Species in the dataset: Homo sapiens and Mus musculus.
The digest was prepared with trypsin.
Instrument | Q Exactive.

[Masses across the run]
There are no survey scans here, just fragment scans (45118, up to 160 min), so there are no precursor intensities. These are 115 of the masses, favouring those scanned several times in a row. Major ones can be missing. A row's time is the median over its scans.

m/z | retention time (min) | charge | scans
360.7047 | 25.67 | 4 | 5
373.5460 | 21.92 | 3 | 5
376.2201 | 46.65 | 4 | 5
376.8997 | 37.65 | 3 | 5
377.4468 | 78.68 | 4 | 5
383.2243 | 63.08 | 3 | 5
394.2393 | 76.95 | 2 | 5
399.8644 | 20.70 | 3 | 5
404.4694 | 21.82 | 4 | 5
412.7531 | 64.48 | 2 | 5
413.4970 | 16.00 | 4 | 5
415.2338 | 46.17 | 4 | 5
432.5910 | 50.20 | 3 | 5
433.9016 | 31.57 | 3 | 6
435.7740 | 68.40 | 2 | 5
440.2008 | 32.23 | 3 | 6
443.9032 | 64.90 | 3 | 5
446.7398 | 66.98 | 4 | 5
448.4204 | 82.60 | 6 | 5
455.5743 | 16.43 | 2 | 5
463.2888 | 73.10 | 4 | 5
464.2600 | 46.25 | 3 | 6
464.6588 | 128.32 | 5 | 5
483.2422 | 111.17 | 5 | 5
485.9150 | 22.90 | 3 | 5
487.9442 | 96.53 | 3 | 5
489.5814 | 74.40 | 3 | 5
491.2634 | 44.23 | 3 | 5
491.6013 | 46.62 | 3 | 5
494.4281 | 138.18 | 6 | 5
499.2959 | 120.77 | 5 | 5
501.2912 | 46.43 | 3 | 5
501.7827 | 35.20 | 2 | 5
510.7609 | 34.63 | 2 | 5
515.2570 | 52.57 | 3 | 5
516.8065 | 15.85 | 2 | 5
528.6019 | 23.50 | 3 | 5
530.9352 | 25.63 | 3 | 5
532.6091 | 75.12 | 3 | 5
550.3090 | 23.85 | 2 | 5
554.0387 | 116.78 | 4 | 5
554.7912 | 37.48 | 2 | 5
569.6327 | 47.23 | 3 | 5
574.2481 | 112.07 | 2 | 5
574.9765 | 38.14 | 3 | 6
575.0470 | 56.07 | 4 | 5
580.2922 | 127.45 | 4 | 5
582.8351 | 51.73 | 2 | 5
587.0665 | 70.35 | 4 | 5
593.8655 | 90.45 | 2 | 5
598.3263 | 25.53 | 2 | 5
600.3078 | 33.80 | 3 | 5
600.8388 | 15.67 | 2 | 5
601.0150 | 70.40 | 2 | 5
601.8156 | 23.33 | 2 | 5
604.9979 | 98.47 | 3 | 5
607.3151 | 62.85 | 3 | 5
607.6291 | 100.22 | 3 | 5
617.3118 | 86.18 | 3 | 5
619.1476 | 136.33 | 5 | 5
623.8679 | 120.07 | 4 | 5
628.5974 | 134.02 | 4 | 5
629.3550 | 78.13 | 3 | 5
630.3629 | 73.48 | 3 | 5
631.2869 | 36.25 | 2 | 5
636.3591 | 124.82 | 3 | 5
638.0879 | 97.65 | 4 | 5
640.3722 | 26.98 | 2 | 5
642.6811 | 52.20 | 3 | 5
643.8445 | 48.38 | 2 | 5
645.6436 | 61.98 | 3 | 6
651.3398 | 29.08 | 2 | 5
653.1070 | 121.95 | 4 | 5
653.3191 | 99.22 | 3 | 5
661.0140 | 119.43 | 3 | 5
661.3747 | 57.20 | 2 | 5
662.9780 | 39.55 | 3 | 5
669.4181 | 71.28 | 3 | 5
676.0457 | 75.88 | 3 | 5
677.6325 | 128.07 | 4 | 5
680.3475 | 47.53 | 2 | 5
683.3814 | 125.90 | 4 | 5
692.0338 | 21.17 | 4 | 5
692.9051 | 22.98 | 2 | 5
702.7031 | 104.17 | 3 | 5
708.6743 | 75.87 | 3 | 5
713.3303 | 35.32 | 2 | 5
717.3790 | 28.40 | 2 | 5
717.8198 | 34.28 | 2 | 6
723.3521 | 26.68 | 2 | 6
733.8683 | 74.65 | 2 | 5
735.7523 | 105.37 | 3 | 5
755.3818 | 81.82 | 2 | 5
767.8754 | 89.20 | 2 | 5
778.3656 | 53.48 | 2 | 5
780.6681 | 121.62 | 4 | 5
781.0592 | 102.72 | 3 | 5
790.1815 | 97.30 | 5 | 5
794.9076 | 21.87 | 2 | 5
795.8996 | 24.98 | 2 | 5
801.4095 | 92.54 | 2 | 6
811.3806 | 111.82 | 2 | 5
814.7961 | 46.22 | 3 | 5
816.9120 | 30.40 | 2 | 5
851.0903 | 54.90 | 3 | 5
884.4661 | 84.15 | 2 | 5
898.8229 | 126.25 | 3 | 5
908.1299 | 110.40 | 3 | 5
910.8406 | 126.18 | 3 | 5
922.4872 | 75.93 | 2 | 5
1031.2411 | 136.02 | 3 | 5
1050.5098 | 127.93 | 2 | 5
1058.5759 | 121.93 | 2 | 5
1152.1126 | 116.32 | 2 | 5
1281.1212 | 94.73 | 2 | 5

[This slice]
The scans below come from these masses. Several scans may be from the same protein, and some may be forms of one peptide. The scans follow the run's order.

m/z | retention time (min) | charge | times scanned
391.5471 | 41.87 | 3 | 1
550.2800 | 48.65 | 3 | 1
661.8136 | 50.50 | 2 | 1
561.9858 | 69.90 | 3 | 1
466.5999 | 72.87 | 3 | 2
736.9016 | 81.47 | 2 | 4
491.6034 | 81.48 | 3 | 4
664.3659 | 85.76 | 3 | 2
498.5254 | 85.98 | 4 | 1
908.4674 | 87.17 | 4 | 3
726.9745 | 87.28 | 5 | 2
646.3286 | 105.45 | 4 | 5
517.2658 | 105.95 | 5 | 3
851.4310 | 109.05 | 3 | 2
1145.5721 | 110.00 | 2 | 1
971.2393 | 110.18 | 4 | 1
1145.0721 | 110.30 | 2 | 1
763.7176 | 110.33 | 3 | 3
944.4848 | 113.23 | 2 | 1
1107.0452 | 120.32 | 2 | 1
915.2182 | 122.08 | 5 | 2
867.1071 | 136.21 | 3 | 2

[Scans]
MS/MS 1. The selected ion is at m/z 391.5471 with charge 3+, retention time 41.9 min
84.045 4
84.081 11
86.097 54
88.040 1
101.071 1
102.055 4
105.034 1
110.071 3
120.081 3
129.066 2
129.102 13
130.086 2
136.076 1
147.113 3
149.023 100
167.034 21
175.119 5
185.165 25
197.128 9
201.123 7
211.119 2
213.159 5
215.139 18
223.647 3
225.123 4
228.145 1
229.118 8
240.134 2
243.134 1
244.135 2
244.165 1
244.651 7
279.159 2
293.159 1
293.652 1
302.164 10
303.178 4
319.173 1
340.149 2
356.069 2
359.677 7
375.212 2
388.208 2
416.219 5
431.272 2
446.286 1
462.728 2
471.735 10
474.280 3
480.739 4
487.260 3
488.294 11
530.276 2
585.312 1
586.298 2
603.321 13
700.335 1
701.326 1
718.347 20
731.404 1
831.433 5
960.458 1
Peaks accounted for: 84.045: immonium E-H2O; 86.097: immonium L/I; 102.055: immonium E; 175.119: y1; 185.165: a2; 213.159: b2; 359.677: y5^2+; 416.219: y6^2+; 471.735: y7-H2O^2+; 480.739: y7^2+; 700.335: y5-H2O; 701.326: y5-NH3; 718.347: y5; 831.433: y6
Possible identities: {"VLELEERER": 0.70}
Protein: Isoform 2 of Janus kinase and microtubule-interacting protein 1 (JAKMIP1, Q96N16-2) (or a close relative), if the peptide is right

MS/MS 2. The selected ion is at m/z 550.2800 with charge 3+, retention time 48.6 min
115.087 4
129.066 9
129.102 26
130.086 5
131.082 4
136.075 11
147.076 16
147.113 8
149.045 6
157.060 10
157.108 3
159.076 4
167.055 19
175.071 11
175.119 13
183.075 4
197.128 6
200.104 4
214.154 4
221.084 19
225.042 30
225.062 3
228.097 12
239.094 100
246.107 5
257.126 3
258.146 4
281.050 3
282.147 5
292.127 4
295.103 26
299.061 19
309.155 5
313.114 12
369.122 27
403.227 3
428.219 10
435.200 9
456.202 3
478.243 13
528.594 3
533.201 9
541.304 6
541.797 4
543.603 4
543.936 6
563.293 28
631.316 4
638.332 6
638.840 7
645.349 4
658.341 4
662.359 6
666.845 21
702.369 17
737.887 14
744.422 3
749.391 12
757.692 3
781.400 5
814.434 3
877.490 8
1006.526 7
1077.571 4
Peaks accounted for: 136.075: immonium Y; 147.076: a2; 157.060: b2-H2O; 157.108: y1-H2O; 175.071: b2; 175.119: y1; 200.104: internal-AAG; 228.097: b3-H2O; 246.107: b3; 282.147: y4^2+; 563.293: y4; 638.332: y11^2+; 658.341: y12-NH3^2+; 662.359: y5; 666.845: y12^2+; 702.369: y13^2+; 737.887: y14^2+; 749.391: y6; 781.400: y15^2+; 877.490: y7; 1006.526: y8; 1077.571: y9
Possible identities: {"SSAAGPTAEKSVPYQR": 0.99}
Protein: Sarcosine dehydrogenase, mitochondrial (SARDH, Q9UL12)

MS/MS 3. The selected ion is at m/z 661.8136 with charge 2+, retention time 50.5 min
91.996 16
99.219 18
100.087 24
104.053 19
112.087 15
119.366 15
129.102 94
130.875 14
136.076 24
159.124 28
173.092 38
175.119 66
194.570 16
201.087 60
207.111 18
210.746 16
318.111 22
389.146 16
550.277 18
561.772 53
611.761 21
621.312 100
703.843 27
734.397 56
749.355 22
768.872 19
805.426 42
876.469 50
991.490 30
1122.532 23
Peaks accounted for: 104.053: immonium M; 112.087: immonium R-NH3; 173.092: a2; 175.119: y1; 201.087: b2; 318.111: internal-MDA; 389.146: internal-MDAA; 550.277: y4; 561.772: y10^2+; 621.312: y5; 734.397: y6; 805.426: y7; 876.469: y8; 991.490: y9; 1122.532: y10
Possible identities: {"AEMDAAIASC(+57.02)KR": 0.99}
Protein: Methylmalonate-semialdehyde/malonate-semialdehyde dehydrogenase [acylating], mitochondrial (ALDH6A1, Q02252)

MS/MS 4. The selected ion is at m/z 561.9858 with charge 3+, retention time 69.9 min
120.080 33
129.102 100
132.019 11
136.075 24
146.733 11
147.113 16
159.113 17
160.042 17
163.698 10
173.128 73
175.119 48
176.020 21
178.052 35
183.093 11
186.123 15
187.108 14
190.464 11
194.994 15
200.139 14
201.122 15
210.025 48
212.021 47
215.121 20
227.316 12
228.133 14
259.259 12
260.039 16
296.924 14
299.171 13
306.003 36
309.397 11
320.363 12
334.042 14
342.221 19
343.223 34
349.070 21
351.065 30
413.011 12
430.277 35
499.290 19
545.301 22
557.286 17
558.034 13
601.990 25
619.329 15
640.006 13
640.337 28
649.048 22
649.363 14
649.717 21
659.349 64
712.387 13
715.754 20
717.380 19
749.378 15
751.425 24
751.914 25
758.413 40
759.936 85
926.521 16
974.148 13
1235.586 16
Peaks accounted for: 173.128: a2; 175.119: y1; 201.122: b2; 430.277: y4; 545.301: y5; 619.329: b12-NH3^2+; 659.349: y6; 712.387: b7-H2O; 758.413: y7; 926.521: b9
Possible identities: {"SLQVKSSPVVNDGVVR": 0.90}
Protein: G-rich sequence factor 1 (GRSF1, Q12849)

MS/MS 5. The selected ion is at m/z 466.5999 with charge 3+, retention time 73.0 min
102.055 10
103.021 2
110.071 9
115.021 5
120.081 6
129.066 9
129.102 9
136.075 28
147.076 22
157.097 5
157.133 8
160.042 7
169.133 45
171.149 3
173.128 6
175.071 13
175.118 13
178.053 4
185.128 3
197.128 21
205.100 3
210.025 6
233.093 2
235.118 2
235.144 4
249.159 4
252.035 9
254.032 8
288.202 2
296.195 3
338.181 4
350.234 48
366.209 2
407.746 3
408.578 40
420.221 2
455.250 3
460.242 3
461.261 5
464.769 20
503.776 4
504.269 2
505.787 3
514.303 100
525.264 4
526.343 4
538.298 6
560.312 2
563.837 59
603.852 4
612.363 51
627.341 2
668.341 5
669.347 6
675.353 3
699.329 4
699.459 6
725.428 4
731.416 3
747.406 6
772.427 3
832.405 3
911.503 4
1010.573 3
Peaks accounted for: 129.102: internal-GV-CO; 147.076: a2; 157.097: internal-GV; 169.133: internal-PV-CO; 175.071: b2; 175.118: y1; 197.128: internal-PV; 288.202: y2; 296.195: internal-PVV; 350.234: y6^2+; 407.746: y7^2+; 408.578: y11^3+; 464.769: y8^2+; 505.787: y9-NH3^2+; 514.303: y9^2+; 525.264: internal-PVVND; 526.343: y4-NH3; 563.837: y10^2+; 603.852: y11-NH3^2+; 612.363: y11^2+; 699.329: b7; 699.459: y6; 911.503: y8-NH3; 1010.573: y9-NH3
Possible identities: {"SSPVVNDGVVRLR": 0.99}
Protein: G-rich sequence factor 1 (GRSF1, Q12849)

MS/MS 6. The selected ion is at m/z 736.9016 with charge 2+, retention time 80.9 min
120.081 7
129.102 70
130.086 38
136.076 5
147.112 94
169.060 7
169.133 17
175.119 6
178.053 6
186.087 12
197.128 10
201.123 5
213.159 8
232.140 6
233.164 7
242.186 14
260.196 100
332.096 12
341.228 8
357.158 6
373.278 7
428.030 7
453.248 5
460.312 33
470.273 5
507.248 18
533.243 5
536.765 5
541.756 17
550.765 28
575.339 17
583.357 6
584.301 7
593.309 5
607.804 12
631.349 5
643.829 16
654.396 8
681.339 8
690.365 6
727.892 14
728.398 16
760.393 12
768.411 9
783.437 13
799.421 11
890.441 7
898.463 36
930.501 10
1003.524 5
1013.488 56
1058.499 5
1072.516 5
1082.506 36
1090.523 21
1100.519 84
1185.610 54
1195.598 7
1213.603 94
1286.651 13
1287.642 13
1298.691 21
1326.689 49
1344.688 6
Peaks accounted for: 129.102: y1-H2O; 130.086: y1-NH3; 147.112: y1; 201.123: internal-SI; 242.186: y2-H2O; 260.196: y2; 341.228: b3; 373.278: y3; 453.248: b4-NH3; 460.312: y4; 470.273: b4; 507.248: b9^2+; 541.756: b10-H2O^2+; 550.765: b10^2+; 575.339: y5; 583.357: b5; 654.396: b6; 690.365: y6; 727.892: precursor-H2O^2+; 728.398: precursor-H2O^2+ isotope; 783.437: b7; 890.441: y8; 898.463: b8; 1003.524: y9; 1013.488: b9; 1082.506: b10-H2O; 1100.519: b10; 1185.610: a11; 1195.598: b11-H2O; 1213.603: b11; 1298.691: a12; 1326.689: b12
Possible identities: {"IARELAEDDSILK": 0.99}
Protein: ATP synthase F(0) complex subunit e, mitochondrial (ATP5ME, P56385)

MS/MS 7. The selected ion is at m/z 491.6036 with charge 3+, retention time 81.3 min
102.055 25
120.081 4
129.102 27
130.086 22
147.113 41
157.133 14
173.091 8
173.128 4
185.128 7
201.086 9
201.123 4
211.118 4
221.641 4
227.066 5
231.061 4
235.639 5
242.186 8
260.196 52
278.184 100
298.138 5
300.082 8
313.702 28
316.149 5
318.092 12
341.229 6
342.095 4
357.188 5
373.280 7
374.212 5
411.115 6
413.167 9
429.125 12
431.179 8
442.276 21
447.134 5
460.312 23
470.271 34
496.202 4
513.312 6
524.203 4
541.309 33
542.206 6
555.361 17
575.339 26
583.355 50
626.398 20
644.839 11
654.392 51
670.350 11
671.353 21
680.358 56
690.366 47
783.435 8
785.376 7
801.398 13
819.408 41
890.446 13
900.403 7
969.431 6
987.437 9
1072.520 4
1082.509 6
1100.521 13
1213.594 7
The same neutral mass as scan 6, in a different charge state and at about the same time. The peaks in common include that scan's b11, y1, y2, y3, y4, y5, y6 and y8.
Peaks accounted for: 102.055: immonium E; 129.102: y1-H2O; 130.086: y1-NH3; 147.113: y1; 157.133: a2; 173.091: internal-AE-CO; 173.128: internal-SI-CO; 185.128: b2; 201.086: internal-AE; 201.123: internal-SI; 231.061: internal-DD; 235.639: b4^2+; 242.186: y2-H2O; 260.196: y2; 298.138: internal-DSI-H2O; 300.082: internal-DDS-H2O; 316.149: internal-DSI; 318.092: internal-DDS; 341.229: b3; 357.188: internal-ARE; 373.280: y3; 431.179: internal-DDSI; 442.276: a4; 447.134: internal-EDDS; 460.312: y4; 470.271: b4; 555.361: a5; 575.339: y5; 583.355: b5; 626.398: a6; 644.839: y11^2+; 654.392: b6; 671.353: y12-H2O^2+; 680.358: y12^2+; 690.366: y6; 783.435: b7; 801.398: y7-H2O; 819.408: y7; 890.446: y8; 1072.520: a10; 1082.509: b10-H2O; 1100.521: b10; 1213.594: b11
Possible identities: {"IARELAEDDSILK": 0.99}
Protein: ATP synthase F(0) complex subunit e, mitochondrial (ATP5ME, P56385)

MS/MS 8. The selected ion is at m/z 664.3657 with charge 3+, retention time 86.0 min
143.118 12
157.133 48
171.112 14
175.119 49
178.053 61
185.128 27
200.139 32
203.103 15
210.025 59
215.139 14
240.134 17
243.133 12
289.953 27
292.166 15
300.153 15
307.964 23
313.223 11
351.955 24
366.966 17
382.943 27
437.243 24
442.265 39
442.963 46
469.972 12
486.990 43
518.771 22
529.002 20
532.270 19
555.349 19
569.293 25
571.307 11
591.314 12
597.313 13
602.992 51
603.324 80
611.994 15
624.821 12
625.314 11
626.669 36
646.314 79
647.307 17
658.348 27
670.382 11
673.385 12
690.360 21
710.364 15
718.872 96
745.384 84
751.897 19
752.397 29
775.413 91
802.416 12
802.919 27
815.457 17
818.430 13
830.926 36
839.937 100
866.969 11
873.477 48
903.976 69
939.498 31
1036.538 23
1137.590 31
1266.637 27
Peaks accounted for: 143.118: internal-LG-CO; 157.133: a2; 171.112: internal-LG; 175.119: y1; 185.128: b2; 200.139: internal-AK; 215.139: internal-EL-CO; 243.133: internal-EL; 292.166: internal-YK; 300.153: internal-ELG; 313.223: b3; 437.243: y7^2+; 442.265: b4; 518.771: y8^2+; 532.270: y4; 555.349: b5; 569.293: y9^2+; 602.992: y15^3+; 603.324: y15^3+ isotope; 624.821: y10-H2O^2+; 626.669: y16^3+; 646.314: y5; 673.385: b12^2+; 690.360: y11^2+; 710.364: y12-NH3^2+; 718.872: y12^2+; 745.384: y6; 775.413: y13^2+; 830.926: y14-H2O^2+; 839.937: y14^2+; 873.477: y7; 903.976: y15^2+; 939.498: y16^2+; 1036.538: y8; 1137.590: y9; 1266.637: y10
Possible identities: {"LAKELGLETYKVNEVER": 0.99}
Protein: Amine oxidase [flavin-containing] B (MAOB, P27338)

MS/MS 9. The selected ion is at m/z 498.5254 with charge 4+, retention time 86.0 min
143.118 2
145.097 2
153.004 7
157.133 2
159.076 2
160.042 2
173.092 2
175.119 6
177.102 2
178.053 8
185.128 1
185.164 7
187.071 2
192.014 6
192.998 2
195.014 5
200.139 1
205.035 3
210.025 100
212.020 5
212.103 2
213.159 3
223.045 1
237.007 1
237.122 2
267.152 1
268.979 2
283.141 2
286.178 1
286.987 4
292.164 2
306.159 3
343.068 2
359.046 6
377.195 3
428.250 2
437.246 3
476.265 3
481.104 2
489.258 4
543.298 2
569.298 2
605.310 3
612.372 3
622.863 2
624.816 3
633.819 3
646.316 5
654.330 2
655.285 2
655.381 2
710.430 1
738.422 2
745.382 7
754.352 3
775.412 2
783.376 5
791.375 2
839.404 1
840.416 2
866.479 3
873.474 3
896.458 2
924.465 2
The same neutral mass as scan 8, at another charge and at about the same time. Shared peaks include scan 8's b2, y1, y5, y6, y7, y7^2+, y9^2+ and y13^2+.
Peaks accounted for: 157.133: a2; 175.119: y1; 185.128: b2; 437.246: y7^2+; 569.298: y9^2+; 612.372: b6; 624.816: y10-H2O^2+; 633.819: y10^2+; 646.316: y5; 745.382: y6; 775.412: y13^2+; 873.474: y7
Possible identities: {"LAKELGLETYKVNEVER": 0.90}
Protein: Amine oxidase [flavin-containing] B (MAOB, P27338)

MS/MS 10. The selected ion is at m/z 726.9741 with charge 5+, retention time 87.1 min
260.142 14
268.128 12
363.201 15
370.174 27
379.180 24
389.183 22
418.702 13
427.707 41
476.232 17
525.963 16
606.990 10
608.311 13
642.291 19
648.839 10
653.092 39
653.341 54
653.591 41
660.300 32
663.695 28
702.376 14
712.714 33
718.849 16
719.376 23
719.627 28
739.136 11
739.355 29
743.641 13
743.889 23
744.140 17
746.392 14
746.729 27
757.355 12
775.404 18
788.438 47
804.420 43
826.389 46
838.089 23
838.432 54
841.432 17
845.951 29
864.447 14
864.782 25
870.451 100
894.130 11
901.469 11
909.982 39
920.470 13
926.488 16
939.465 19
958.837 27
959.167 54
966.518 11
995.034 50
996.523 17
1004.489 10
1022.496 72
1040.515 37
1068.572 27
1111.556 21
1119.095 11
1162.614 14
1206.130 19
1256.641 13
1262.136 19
Peaks accounted for: 260.142: b2; 363.201: internal-PPPA; 370.174: b7-H2O^2+; 379.180: b7^2+; 389.183: b3; 418.702: b8-H2O^2+; 427.707: b8^2+; 476.232: b9^2+; 525.963: y14^3+; 606.990: y16^3+; 642.291: b6-H2O; 660.300: b6; 663.695: y18^3+; 702.376: y6; 712.714: y19^3+; 739.355: b7-H2O; 746.392: y20^3+; 746.729: y20^3+ isotope; 757.355: b7; 775.404: y21^3+; 788.438: y14^2+; 804.420: y22^3+; 838.089: y23^3+; 845.951: y15^2+; 870.451: y24^3+; 894.130: y25^3+; 901.469: y16-NH3^2+; 909.982: y16^2+; 926.488: y26^3+; 958.837: y27^3+; 959.167: y27^3+ isotope; 966.518: y17^2+; 995.034: y18^2+; 1004.489: b10-H2O; 1022.496: b10; 1068.572: y19^2+; 1119.095: y20^2+; 1162.614: y21^2+; 1206.130: y22^2+; 1256.641: y23^2+
Possible identities: {"MKEPSSPPPAPTSSTFGLQDGNLRAPHKESTLPR": 0.99}
Protein: MICOS complex subunit MIC25 (CHCHD6, Q9BRQ6)
Probably co-isolated: AGAGSATLSMAYAGAR, charge 2, m/z 727.86; its peaks: 608.311: y6; 826.389: y8; 939.465: y9; 1040.515: y10; 1111.556: y11

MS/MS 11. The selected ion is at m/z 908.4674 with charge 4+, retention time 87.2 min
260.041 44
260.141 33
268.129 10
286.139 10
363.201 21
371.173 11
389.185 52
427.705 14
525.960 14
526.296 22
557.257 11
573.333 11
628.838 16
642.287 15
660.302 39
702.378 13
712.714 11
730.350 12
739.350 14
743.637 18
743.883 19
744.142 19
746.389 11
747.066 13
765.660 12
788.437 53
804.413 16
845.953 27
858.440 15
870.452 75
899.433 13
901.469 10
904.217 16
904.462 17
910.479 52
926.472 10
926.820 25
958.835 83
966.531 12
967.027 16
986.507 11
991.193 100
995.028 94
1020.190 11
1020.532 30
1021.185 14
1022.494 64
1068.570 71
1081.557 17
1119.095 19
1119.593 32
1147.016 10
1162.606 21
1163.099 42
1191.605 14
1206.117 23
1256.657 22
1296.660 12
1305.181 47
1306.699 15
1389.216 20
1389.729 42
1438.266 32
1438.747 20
Same neutral mass as scan 10, at another charge and at about the same time. The peaks in common include scan 10's y20^3+, y21^2+, y22^2+, y22^3+, y23^2+, y24^3+, y26^3+ and y27^3+.
Peaks accounted for: 260.141: b2; 268.129: internal-PTS-H2O; 286.139: internal-PTS; 363.201: internal-PPPA; 371.173: b3-H2O; 389.185: b3; 427.705: b8^2+; 525.960: y14^3+; 526.296: y14^3+ isotope; 573.333: y5; 642.287: b6-H2O; 660.302: b6; 702.378: y6; 712.714: y19^3+; 739.350: b7-H2O; 746.389: y20^3+; 788.437: y14^2+; 804.413: y22^3+; 845.953: y15^2+; 870.452: y24^3+; 901.469: y16-NH3^2+; 904.217: precursor-NH3^4+; 904.462: precursor-NH3^4+ isotope; 926.472: y26^3+; 958.835: y27^3+; 966.531: y17^2+; 967.027: y17^2+ isotope; 986.507: y18-NH3^2+; 991.193: y28^3+; 995.028: y18^2+; 1020.190: b29^3+; 1020.532: b29^3+ isotope; 1022.494: b10; 1068.570: y19^2+; 1081.557: y31^3+; 1119.095: y20^2+; 1119.593: y20^2+ isotope; 1162.606: y21^2+; 1163.099: y21^2+ isotope; 1206.117: y22^2+; 1256.657: y23^2+; 1296.660: y24-NH3^2+; 1305.181: y24^2+; 1389.216: y26^2+; 1389.729: y26^2+ isotope
Possible identities: {"MKEPSSPPPAPTSSTFGLQDGNLRAPHKESTLPR": 0.99}
Protein: MICOS complex subunit MIC25 (CHCHD6, Q9BRQ6)

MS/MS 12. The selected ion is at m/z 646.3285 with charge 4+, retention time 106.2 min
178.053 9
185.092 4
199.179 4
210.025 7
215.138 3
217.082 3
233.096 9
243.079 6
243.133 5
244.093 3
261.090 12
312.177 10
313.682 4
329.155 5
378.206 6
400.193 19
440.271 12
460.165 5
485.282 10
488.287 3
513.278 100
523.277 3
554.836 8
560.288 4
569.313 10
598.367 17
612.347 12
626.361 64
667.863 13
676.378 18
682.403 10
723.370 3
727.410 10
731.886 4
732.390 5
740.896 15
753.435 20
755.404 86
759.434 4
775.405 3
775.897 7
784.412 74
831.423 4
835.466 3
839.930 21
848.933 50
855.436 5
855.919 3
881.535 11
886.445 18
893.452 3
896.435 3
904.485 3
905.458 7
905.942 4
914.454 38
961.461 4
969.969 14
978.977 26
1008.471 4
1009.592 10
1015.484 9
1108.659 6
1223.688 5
Peaks accounted for: 215.138: internal-IE-CO; 217.082: internal-ES; 233.096: internal-EM-CO; 243.079: internal-EM-H2O; 243.133: internal-IE; 244.093: internal-QD; 261.090: internal-EM; 312.177: y2; 313.682: b6^2+; 329.155: b3; 378.206: b7^2+; 400.193: b4; 440.271: y3; 460.165: internal-SEQD; 485.282: a5; 513.278: b5; 523.277: y13^3+; 554.836: y9^2+; 569.313: y4; 598.367: a6; 612.347: y10^2+; 626.361: b6; 667.863: y11-NH3^2+; 676.378: y11^2+; 682.403: y5; 727.410: a7; 731.886: y12-H2O^2+; 732.390: y12-NH3^2+; 740.896: y12^2+; 753.435: y6; 755.404: b7; 775.405: y13-H2O^2+; 775.897: y13-NH3^2+; 784.412: y13^2+; 839.930: y14-H2O^2+; 848.933: y14^2+; 881.535: y7; 886.445: b8; 905.942: y15-NH3^2+; 914.454: y15^2+; 969.969: y16-H2O^2+; 978.977: y16^2+; 1009.592: y8; 1015.484: b9; 1108.659: y9; 1223.688: y10
Possible identities: {"RGDALIEMESEQDVQKALEKHR": 0.99}
Protein: G-rich sequence factor 1 (GRSF1, Q12849)

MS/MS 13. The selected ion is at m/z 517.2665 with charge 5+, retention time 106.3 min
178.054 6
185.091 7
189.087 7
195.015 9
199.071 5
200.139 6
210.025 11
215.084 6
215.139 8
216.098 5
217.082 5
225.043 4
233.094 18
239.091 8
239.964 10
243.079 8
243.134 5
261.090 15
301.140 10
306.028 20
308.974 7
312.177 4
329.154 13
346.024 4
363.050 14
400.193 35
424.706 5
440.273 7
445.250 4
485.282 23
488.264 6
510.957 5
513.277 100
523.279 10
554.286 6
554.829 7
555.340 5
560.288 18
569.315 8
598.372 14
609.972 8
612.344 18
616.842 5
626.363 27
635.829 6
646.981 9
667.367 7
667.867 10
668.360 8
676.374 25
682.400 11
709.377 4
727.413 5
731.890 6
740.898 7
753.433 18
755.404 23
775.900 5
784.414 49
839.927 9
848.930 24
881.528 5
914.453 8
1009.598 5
The same neutral mass as scan 12, at another charge and at about the same time. The peaks in common include scan 12's y9^2+, y10^2+, y11^2+, y12^2+, y13^2+, y13^3+, y14^2+ and y15^2+.
Peaks accounted for: 189.087: internal-ES-CO; 199.071: internal-ES-H2O; 200.139: internal-KA; 215.139: internal-IE-CO; 217.082: internal-ES; 233.094: internal-EM-CO; 243.079: internal-EM-H2O; 243.134: internal-IE; 261.090: internal-EM; 312.177: y2; 329.154: b3; 400.193: b4; 440.273: y3; 485.282: a5; 513.277: b5; 523.279: y13^3+; 554.829: y9^2+; 569.315: y4; 609.972: y15^3+; 612.344: y10^2+; 626.363: b6; 667.367: y11-H2O^2+; 667.867: y11-NH3^2+; 676.374: y11^2+; 682.400: y5; 727.413: a7; 731.890: y12-H2O^2+; 740.898: y12^2+; 753.433: y6; 755.404: b7; 775.900: y13-NH3^2+; 784.414: y13^2+; 839.927: y14-H2O^2+; 848.930: y14^2+; 881.528: y7; 914.453: y15^2+; 1009.598: y8
Possible identities: {"RGDALIEMESEQDVQKALEKHR": 0.99}
Protein: G-rich sequence factor 1 (GRSF1, Q12849)

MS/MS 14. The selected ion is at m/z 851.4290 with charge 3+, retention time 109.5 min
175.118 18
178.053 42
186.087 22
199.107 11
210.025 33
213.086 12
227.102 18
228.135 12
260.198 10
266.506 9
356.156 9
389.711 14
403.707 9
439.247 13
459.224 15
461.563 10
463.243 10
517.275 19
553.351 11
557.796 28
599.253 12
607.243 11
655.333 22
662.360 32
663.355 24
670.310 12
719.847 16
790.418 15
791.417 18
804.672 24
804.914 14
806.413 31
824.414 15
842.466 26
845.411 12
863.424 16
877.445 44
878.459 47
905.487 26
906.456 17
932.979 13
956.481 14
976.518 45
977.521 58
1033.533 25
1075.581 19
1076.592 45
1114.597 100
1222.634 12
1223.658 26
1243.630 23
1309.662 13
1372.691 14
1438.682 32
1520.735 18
Peaks accounted for: 260.198: y2; 403.707: b7^2+; 517.275: b9^2+; 557.796: y10^2+; 655.333: b11^2+; 719.847: b12^2+; 806.413: b7; 824.414: y14^2+; 905.487: b8; 1033.533: b9; 1114.597: y10; 1243.630: y11; 1309.662: b11; 1372.691: y12; 1438.682: b12
Possible identities: {"RKTGEAYVQFEEPEMANQALLK": 0.90}
Protein: G-rich sequence factor 1 (GRSF1, Q12849)

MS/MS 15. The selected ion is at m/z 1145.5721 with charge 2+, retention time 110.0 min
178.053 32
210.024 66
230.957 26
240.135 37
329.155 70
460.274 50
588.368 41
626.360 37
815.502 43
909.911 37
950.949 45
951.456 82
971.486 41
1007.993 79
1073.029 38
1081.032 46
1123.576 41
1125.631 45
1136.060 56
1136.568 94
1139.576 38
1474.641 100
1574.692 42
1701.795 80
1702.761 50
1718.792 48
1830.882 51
Peaks accounted for: 329.155: b3; 460.274: y4; 588.368: y5; 626.360: b6; 815.502: y7; 950.949: b17^2+; 951.456: b17^2+ isotope; 1136.060: precursor-H2O^2+; 1136.568: precursor-NH3^2+; 1474.641: b13
Possible identities: {"RGDALIEMESEQDVQKALEK with an M+1 precursor": 0.85}
Protein: G-rich sequence factor 1 (GRSF1, Q12849)

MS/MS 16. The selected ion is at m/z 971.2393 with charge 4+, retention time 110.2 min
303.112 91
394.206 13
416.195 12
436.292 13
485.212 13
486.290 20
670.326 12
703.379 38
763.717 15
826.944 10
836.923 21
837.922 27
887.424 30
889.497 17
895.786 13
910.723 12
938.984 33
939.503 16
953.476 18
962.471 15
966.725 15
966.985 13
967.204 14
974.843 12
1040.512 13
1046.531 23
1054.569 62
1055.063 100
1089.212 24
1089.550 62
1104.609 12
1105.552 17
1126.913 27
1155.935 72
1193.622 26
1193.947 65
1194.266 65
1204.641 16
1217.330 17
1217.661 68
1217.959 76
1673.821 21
Peaks accounted for: -
Possible identities: unassigned

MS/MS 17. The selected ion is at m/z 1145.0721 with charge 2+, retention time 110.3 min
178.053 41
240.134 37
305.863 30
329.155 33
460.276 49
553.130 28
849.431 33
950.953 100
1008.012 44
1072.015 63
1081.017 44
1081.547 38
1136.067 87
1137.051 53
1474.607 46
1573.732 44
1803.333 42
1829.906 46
Peaks accounted for: 329.155: b3; 460.276: y4; 950.953: b17^2+; 1072.015: b19^2+; 1136.067: precursor-H2O^2+; 1573.732: b14
Possible identities: {"RGDALIEMESEQDVQKALEK": 0.90}
Protein: G-rich sequence factor 1 (GRSF1, Q12849)

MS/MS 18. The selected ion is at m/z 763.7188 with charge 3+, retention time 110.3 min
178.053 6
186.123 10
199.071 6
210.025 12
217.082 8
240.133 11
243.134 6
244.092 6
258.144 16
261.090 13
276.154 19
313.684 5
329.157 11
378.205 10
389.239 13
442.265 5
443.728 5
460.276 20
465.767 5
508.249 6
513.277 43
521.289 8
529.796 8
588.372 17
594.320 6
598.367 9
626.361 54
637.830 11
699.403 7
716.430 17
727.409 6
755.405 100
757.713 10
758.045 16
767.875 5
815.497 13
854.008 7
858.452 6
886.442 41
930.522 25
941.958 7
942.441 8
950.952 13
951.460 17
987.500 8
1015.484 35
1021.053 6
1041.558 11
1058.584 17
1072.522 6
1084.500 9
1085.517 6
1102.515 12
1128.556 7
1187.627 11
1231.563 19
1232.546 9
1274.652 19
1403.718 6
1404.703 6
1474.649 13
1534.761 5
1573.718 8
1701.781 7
Same neutral mass as scan 17, in a different charge state and at about the same time. The peaks in common include that scan's b3, b14, b17^2+ and y4.
Peaks accounted for: 199.071: internal-ES-H2O; 217.082: internal-ES; 243.134: internal-IE; 244.092: internal-QD; 258.144: y2-H2O; 261.090: internal-EM; 276.154: y2; 313.684: b6^2+; 329.157: b3; 378.205: b7^2+; 389.239: y3; 442.265: y4-H2O; 443.728: b8^2+; 460.276: y4; 465.767: y8^2+; 508.249: b9^2+; 513.277: b5; 521.289: y9-NH3^2+; 529.796: y9^2+; 588.372: y5; 594.320: y10^2+; 598.367: a6; 626.361: b6; 637.830: y11^2+; 699.403: y6-NH3; 716.430: y6; 727.409: a7; 755.405: b7; 757.713: precursor-H2O^3+; 758.045: precursor-NH3^3+; 767.875: y13^2+; 815.497: y7; 858.452: a8; 886.442: b8; 930.522: y8; 941.958: b17-H2O^2+; 942.441: b17-NH3^2+; 950.952: b17^2+; 951.460: b17^2+ isotope; 987.500: a9; 1015.484: b9; 1041.558: y9-NH3; 1058.584: y9; 1084.500: b10-H2O; 1102.515: b10; 1187.627: y10; 1231.563: b11; 1274.652: y11; 1403.718: y12; 1474.649: b13; 1534.761: y13; 1573.718: b14; 1701.781: b15
Possible identities: {"RGDALIEMESEQDVQKALEK": 0.99}
Protein: G-rich sequence factor 1 (GRSF1, Q12849)

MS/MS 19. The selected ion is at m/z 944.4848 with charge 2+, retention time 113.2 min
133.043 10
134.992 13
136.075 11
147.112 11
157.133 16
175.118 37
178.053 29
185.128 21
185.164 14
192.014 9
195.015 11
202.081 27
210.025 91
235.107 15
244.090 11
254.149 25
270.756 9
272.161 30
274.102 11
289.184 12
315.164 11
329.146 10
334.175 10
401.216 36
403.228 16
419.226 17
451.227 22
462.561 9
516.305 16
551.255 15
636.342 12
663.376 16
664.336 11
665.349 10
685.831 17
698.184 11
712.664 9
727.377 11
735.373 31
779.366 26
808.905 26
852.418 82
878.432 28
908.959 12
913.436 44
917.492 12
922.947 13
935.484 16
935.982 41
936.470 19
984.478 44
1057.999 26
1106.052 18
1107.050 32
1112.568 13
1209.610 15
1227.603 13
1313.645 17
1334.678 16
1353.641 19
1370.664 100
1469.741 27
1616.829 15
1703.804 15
Peaks accounted for: 136.075: immonium Y; 157.133: a2; 175.118: y1; 185.128: b2; 202.081: internal-SN; 235.107: internal-SF; 254.149: b3-H2O; 272.161: b3; 334.175: internal-SFV; 401.216: b4-H2O; 419.226: b4; 451.227: y3; 685.831: y12^2+; 727.377: y5; 735.373: y13^2+; 808.905: y14^2+; 852.418: y15^2+; 908.959: y16^2+; 913.436: y7; 935.484: precursor-H2O^2+; 935.982: precursor-NH3^2+; 984.478: y8; 1112.568: y9; 1313.645: y11; 1353.641: y12-NH3; 1370.664: y12; 1469.741: y13
Possible identities: {"AISFVGSNKAGEYIFER": 0.99}
Protein: Methylmalonate-semialdehyde/malonate-semialdehyde dehydrogenase [acylating], mitochondrial (ALDH6A1, Q02252)

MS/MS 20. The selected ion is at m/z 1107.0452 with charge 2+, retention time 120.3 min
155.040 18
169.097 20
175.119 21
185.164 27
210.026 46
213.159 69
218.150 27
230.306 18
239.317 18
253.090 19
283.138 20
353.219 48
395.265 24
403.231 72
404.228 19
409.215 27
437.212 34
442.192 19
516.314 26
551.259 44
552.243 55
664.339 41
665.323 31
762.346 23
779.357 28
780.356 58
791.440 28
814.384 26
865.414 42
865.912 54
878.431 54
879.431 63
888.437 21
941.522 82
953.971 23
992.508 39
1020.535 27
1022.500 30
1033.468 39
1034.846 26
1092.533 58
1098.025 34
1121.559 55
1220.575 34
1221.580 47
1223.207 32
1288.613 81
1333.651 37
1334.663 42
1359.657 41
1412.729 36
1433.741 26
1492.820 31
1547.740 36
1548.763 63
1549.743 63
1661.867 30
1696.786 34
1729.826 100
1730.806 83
Peaks accounted for: 409.215: a4; 437.212: b4; 551.259: b5; 664.339: b6; 762.346: b7-NH3; 779.357: b7; 878.431: b8; 1098.025: precursor-H2O^2+; 1549.743: y14
Possible identities: {"LGEHNIDVLEGGEQFIDAEK": 0.25, "LGEHN(+0.98)INVLEGNEQFVNSAK": 0.25, "LGEHNIN(+0.98)VLEGNEQFVNSAK": 0.15}
Protein: RIKEN cDNA 1810009J06 gene (1810009J06Rik, Q9CPN7, Mus musculus), if the peptide is right

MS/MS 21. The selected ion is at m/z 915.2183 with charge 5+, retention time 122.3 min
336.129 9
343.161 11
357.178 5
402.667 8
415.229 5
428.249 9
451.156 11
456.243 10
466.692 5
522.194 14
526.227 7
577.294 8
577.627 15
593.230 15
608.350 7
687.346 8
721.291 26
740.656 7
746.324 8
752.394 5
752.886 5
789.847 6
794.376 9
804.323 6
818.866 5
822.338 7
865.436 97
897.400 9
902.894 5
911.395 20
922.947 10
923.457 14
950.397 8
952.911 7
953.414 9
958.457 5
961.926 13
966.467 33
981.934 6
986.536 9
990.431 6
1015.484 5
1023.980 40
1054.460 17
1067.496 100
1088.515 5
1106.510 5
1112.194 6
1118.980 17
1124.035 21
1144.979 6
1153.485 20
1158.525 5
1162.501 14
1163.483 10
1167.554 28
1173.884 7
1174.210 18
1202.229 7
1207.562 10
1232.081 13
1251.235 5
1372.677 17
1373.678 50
Peaks accounted for: -
Possible identities: no confident match

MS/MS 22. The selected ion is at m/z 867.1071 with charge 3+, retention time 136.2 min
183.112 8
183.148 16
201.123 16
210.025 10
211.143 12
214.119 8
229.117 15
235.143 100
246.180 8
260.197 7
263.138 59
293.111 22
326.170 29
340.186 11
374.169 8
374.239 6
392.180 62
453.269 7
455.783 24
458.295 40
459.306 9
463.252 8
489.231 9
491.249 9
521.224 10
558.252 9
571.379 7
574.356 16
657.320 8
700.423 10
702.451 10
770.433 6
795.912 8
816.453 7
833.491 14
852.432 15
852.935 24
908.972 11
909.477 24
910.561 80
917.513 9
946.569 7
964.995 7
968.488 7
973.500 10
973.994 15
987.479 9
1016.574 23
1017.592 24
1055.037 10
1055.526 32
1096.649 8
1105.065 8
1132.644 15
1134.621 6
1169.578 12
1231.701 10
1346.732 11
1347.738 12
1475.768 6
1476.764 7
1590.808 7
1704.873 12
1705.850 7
Peaks accounted for: 229.117: internal-VE; 235.143: a2; 246.180: y2; 263.138: b2; 293.111: internal-YE; 374.169: b3-H2O; 374.239: y3; 392.180: b3; 463.252: a4; 491.249: b4; 521.224: internal-EVYE; 574.356: y5; 702.451: y6; 816.453: y7-NH3; 833.491: y7; 852.432: y15^2+; 852.935: y15^2+ isotope; 908.972: y16^2+; 946.569: y8; 964.995: y17-NH3^2+; 973.500: y17^2+; 973.994: y17^2+ isotope; 1017.592: y9; 1055.037: y18^2+; 1132.644: y10; 1231.701: y11; 1346.732: y12; 1347.738: y12 isotope; 1475.768: y13; 1476.764: y13 isotope
Possible identities: {"YVEVYEINNEDVDALMKSLQVK": 0.99}
Protein: G-rich sequence factor 1 (GRSF1, Q12849)
Probably co-isolated: ISKQLAEFVPLDYSVPIEIPTIK, charge 3, m/z 867.49; its peaks: 201.123: b2; 260.197: y2; 458.295: y4; 571.379: y5; 700.423: y6; 770.433: b7; 910.561: y8; 1016.574: b9

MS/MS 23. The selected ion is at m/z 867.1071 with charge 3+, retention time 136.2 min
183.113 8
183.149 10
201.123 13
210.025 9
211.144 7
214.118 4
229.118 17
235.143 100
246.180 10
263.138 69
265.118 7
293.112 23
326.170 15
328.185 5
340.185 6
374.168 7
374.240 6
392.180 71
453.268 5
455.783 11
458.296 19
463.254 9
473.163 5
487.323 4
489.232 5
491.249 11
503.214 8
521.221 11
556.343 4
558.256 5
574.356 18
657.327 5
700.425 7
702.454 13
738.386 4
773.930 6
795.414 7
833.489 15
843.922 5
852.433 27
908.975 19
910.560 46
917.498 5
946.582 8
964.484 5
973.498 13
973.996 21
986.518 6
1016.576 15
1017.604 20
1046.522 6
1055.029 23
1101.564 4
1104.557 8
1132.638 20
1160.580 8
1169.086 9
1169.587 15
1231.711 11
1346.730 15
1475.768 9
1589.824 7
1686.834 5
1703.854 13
Same precursor as scan 22 and at about the same time. Shared peaks include that scan's y10, y11, y12, y13, y15^2+, y16^2+, y17^2+ and y18^2+.
Peaks accounted for: 229.118: internal-VE; 235.143: a2; 246.180: y2; 263.138: b2; 265.118: internal-YE-CO; 293.112: internal-YE; 328.185: internal-VEV; 374.168: b3-H2O; 374.240: y3; 392.180: b3; 463.254: a4; 473.163: internal-NNED; 487.323: y4; 491.249: b4; 521.221: internal-EVYE; 556.343: y5-H2O; 574.356: y5; 702.454: y6; 738.386: y13^2+; 795.414: y14^2+; 833.489: y7; 843.922: y15-NH3^2+; 852.433: y15^2+; 908.975: y16^2+; 946.582: y8; 964.484: y17-H2O^2+; 973.498: y17^2+; 973.996: y17^2+ isotope; 1017.604: y9; 1046.522: y18-NH3^2+; 1055.029: y18^2+; 1104.557: y19^2+; 1132.638: y10; 1160.580: y20-NH3^2+; 1169.086: y20^2+; 1169.587: y20^2+ isotope; 1231.711: y11; 1346.730: y12; 1475.768: y13; 1589.824: y14; 1686.834: y15-NH3; 1703.854: y15
Possible identities: {"YVEVYEINNEDVDALMKSLQVK": 0.99}
Protein: G-rich sequence factor 1 (GRSF1, Q12849)
Probably co-isolated: ISKQLAEFVPLDYSVPIEIPTIK, charge 3, m/z 867.49; its peaks: 201.123: b2; 458.296: y4; 700.425: y6; 910.560: y8; 1016.576: b9

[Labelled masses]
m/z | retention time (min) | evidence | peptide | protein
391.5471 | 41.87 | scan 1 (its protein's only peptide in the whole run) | VLELEERER (uncertain) | JAKMIP1 (or a close relative), if the peptide is right (rests on one peptide)
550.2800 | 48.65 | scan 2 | SSAAGPTAEKSVPYQR | SARDH
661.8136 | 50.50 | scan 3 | AEMDAAIASC(+57.02)KR | ALDH6A1
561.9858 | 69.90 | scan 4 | SLQVKSSPVVNDGVVR | GRSF1
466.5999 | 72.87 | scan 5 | SSPVVNDGVVRLR | GRSF1
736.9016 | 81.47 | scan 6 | IARELAEDDSILK | ATP5ME
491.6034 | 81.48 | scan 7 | IARELAEDDSILK | ATP5ME
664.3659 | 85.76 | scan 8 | LAKELGLETYKVNEVER | MAOB
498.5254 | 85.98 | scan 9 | LAKELGLETYKVNEVER | MAOB
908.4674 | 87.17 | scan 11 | MKEPSSPPPAPTSSTFGLQDGNLRAPHKESTLPR | CHCHD6
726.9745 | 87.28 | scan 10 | MKEPSSPPPAPTSSTFGLQDGNLRAPHKESTLPR | CHCHD6
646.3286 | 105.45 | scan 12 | RGDALIEMESEQDVQKALEKHR | GRSF1
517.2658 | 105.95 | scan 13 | RGDALIEMESEQDVQKALEKHR | GRSF1
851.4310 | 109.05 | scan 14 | RKTGEAYVQFEEPEMANQALLK | GRSF1
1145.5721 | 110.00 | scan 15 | RGDALIEMESEQDVQKALEK with an M+1 precursor | GRSF1
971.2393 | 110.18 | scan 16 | unknown | -
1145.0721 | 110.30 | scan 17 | RGDALIEMESEQDVQKALEK | GRSF1
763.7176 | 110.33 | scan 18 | RGDALIEMESEQDVQKALEK | GRSF1
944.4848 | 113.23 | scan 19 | AISFVGSNKAGEYIFER | ALDH6A1
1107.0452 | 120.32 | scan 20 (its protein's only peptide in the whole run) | LGEHNIDVLEGGEQFIDAEK (only a guess) | RIKEN cDNA 1810009J06 gene (Q9CPN7), if the peptide is right (rests on one peptide)
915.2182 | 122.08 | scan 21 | unknown | -
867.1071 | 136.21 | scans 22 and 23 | YVEVYEINNEDVDALMKSLQVK | GRSF1

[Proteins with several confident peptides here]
- Scans 3 and 19: 2 peptides of Methylmalonate-semialdehyde/malonate-semialdehyde dehydrogenase [acylating], mitochondrial (ALDH6A1, Q02252). These scans cover residues 77-88 and 256-272 of its 535 residues.
- Scans 4, 5, 12, 13, 14, 15, 17, 18, 22 and 23: 6 peptides of G-rich sequence factor 1 (GRSF1, Q12849). These scans cover residues 193-214, 221-255 and 288-309 of its 480 residues.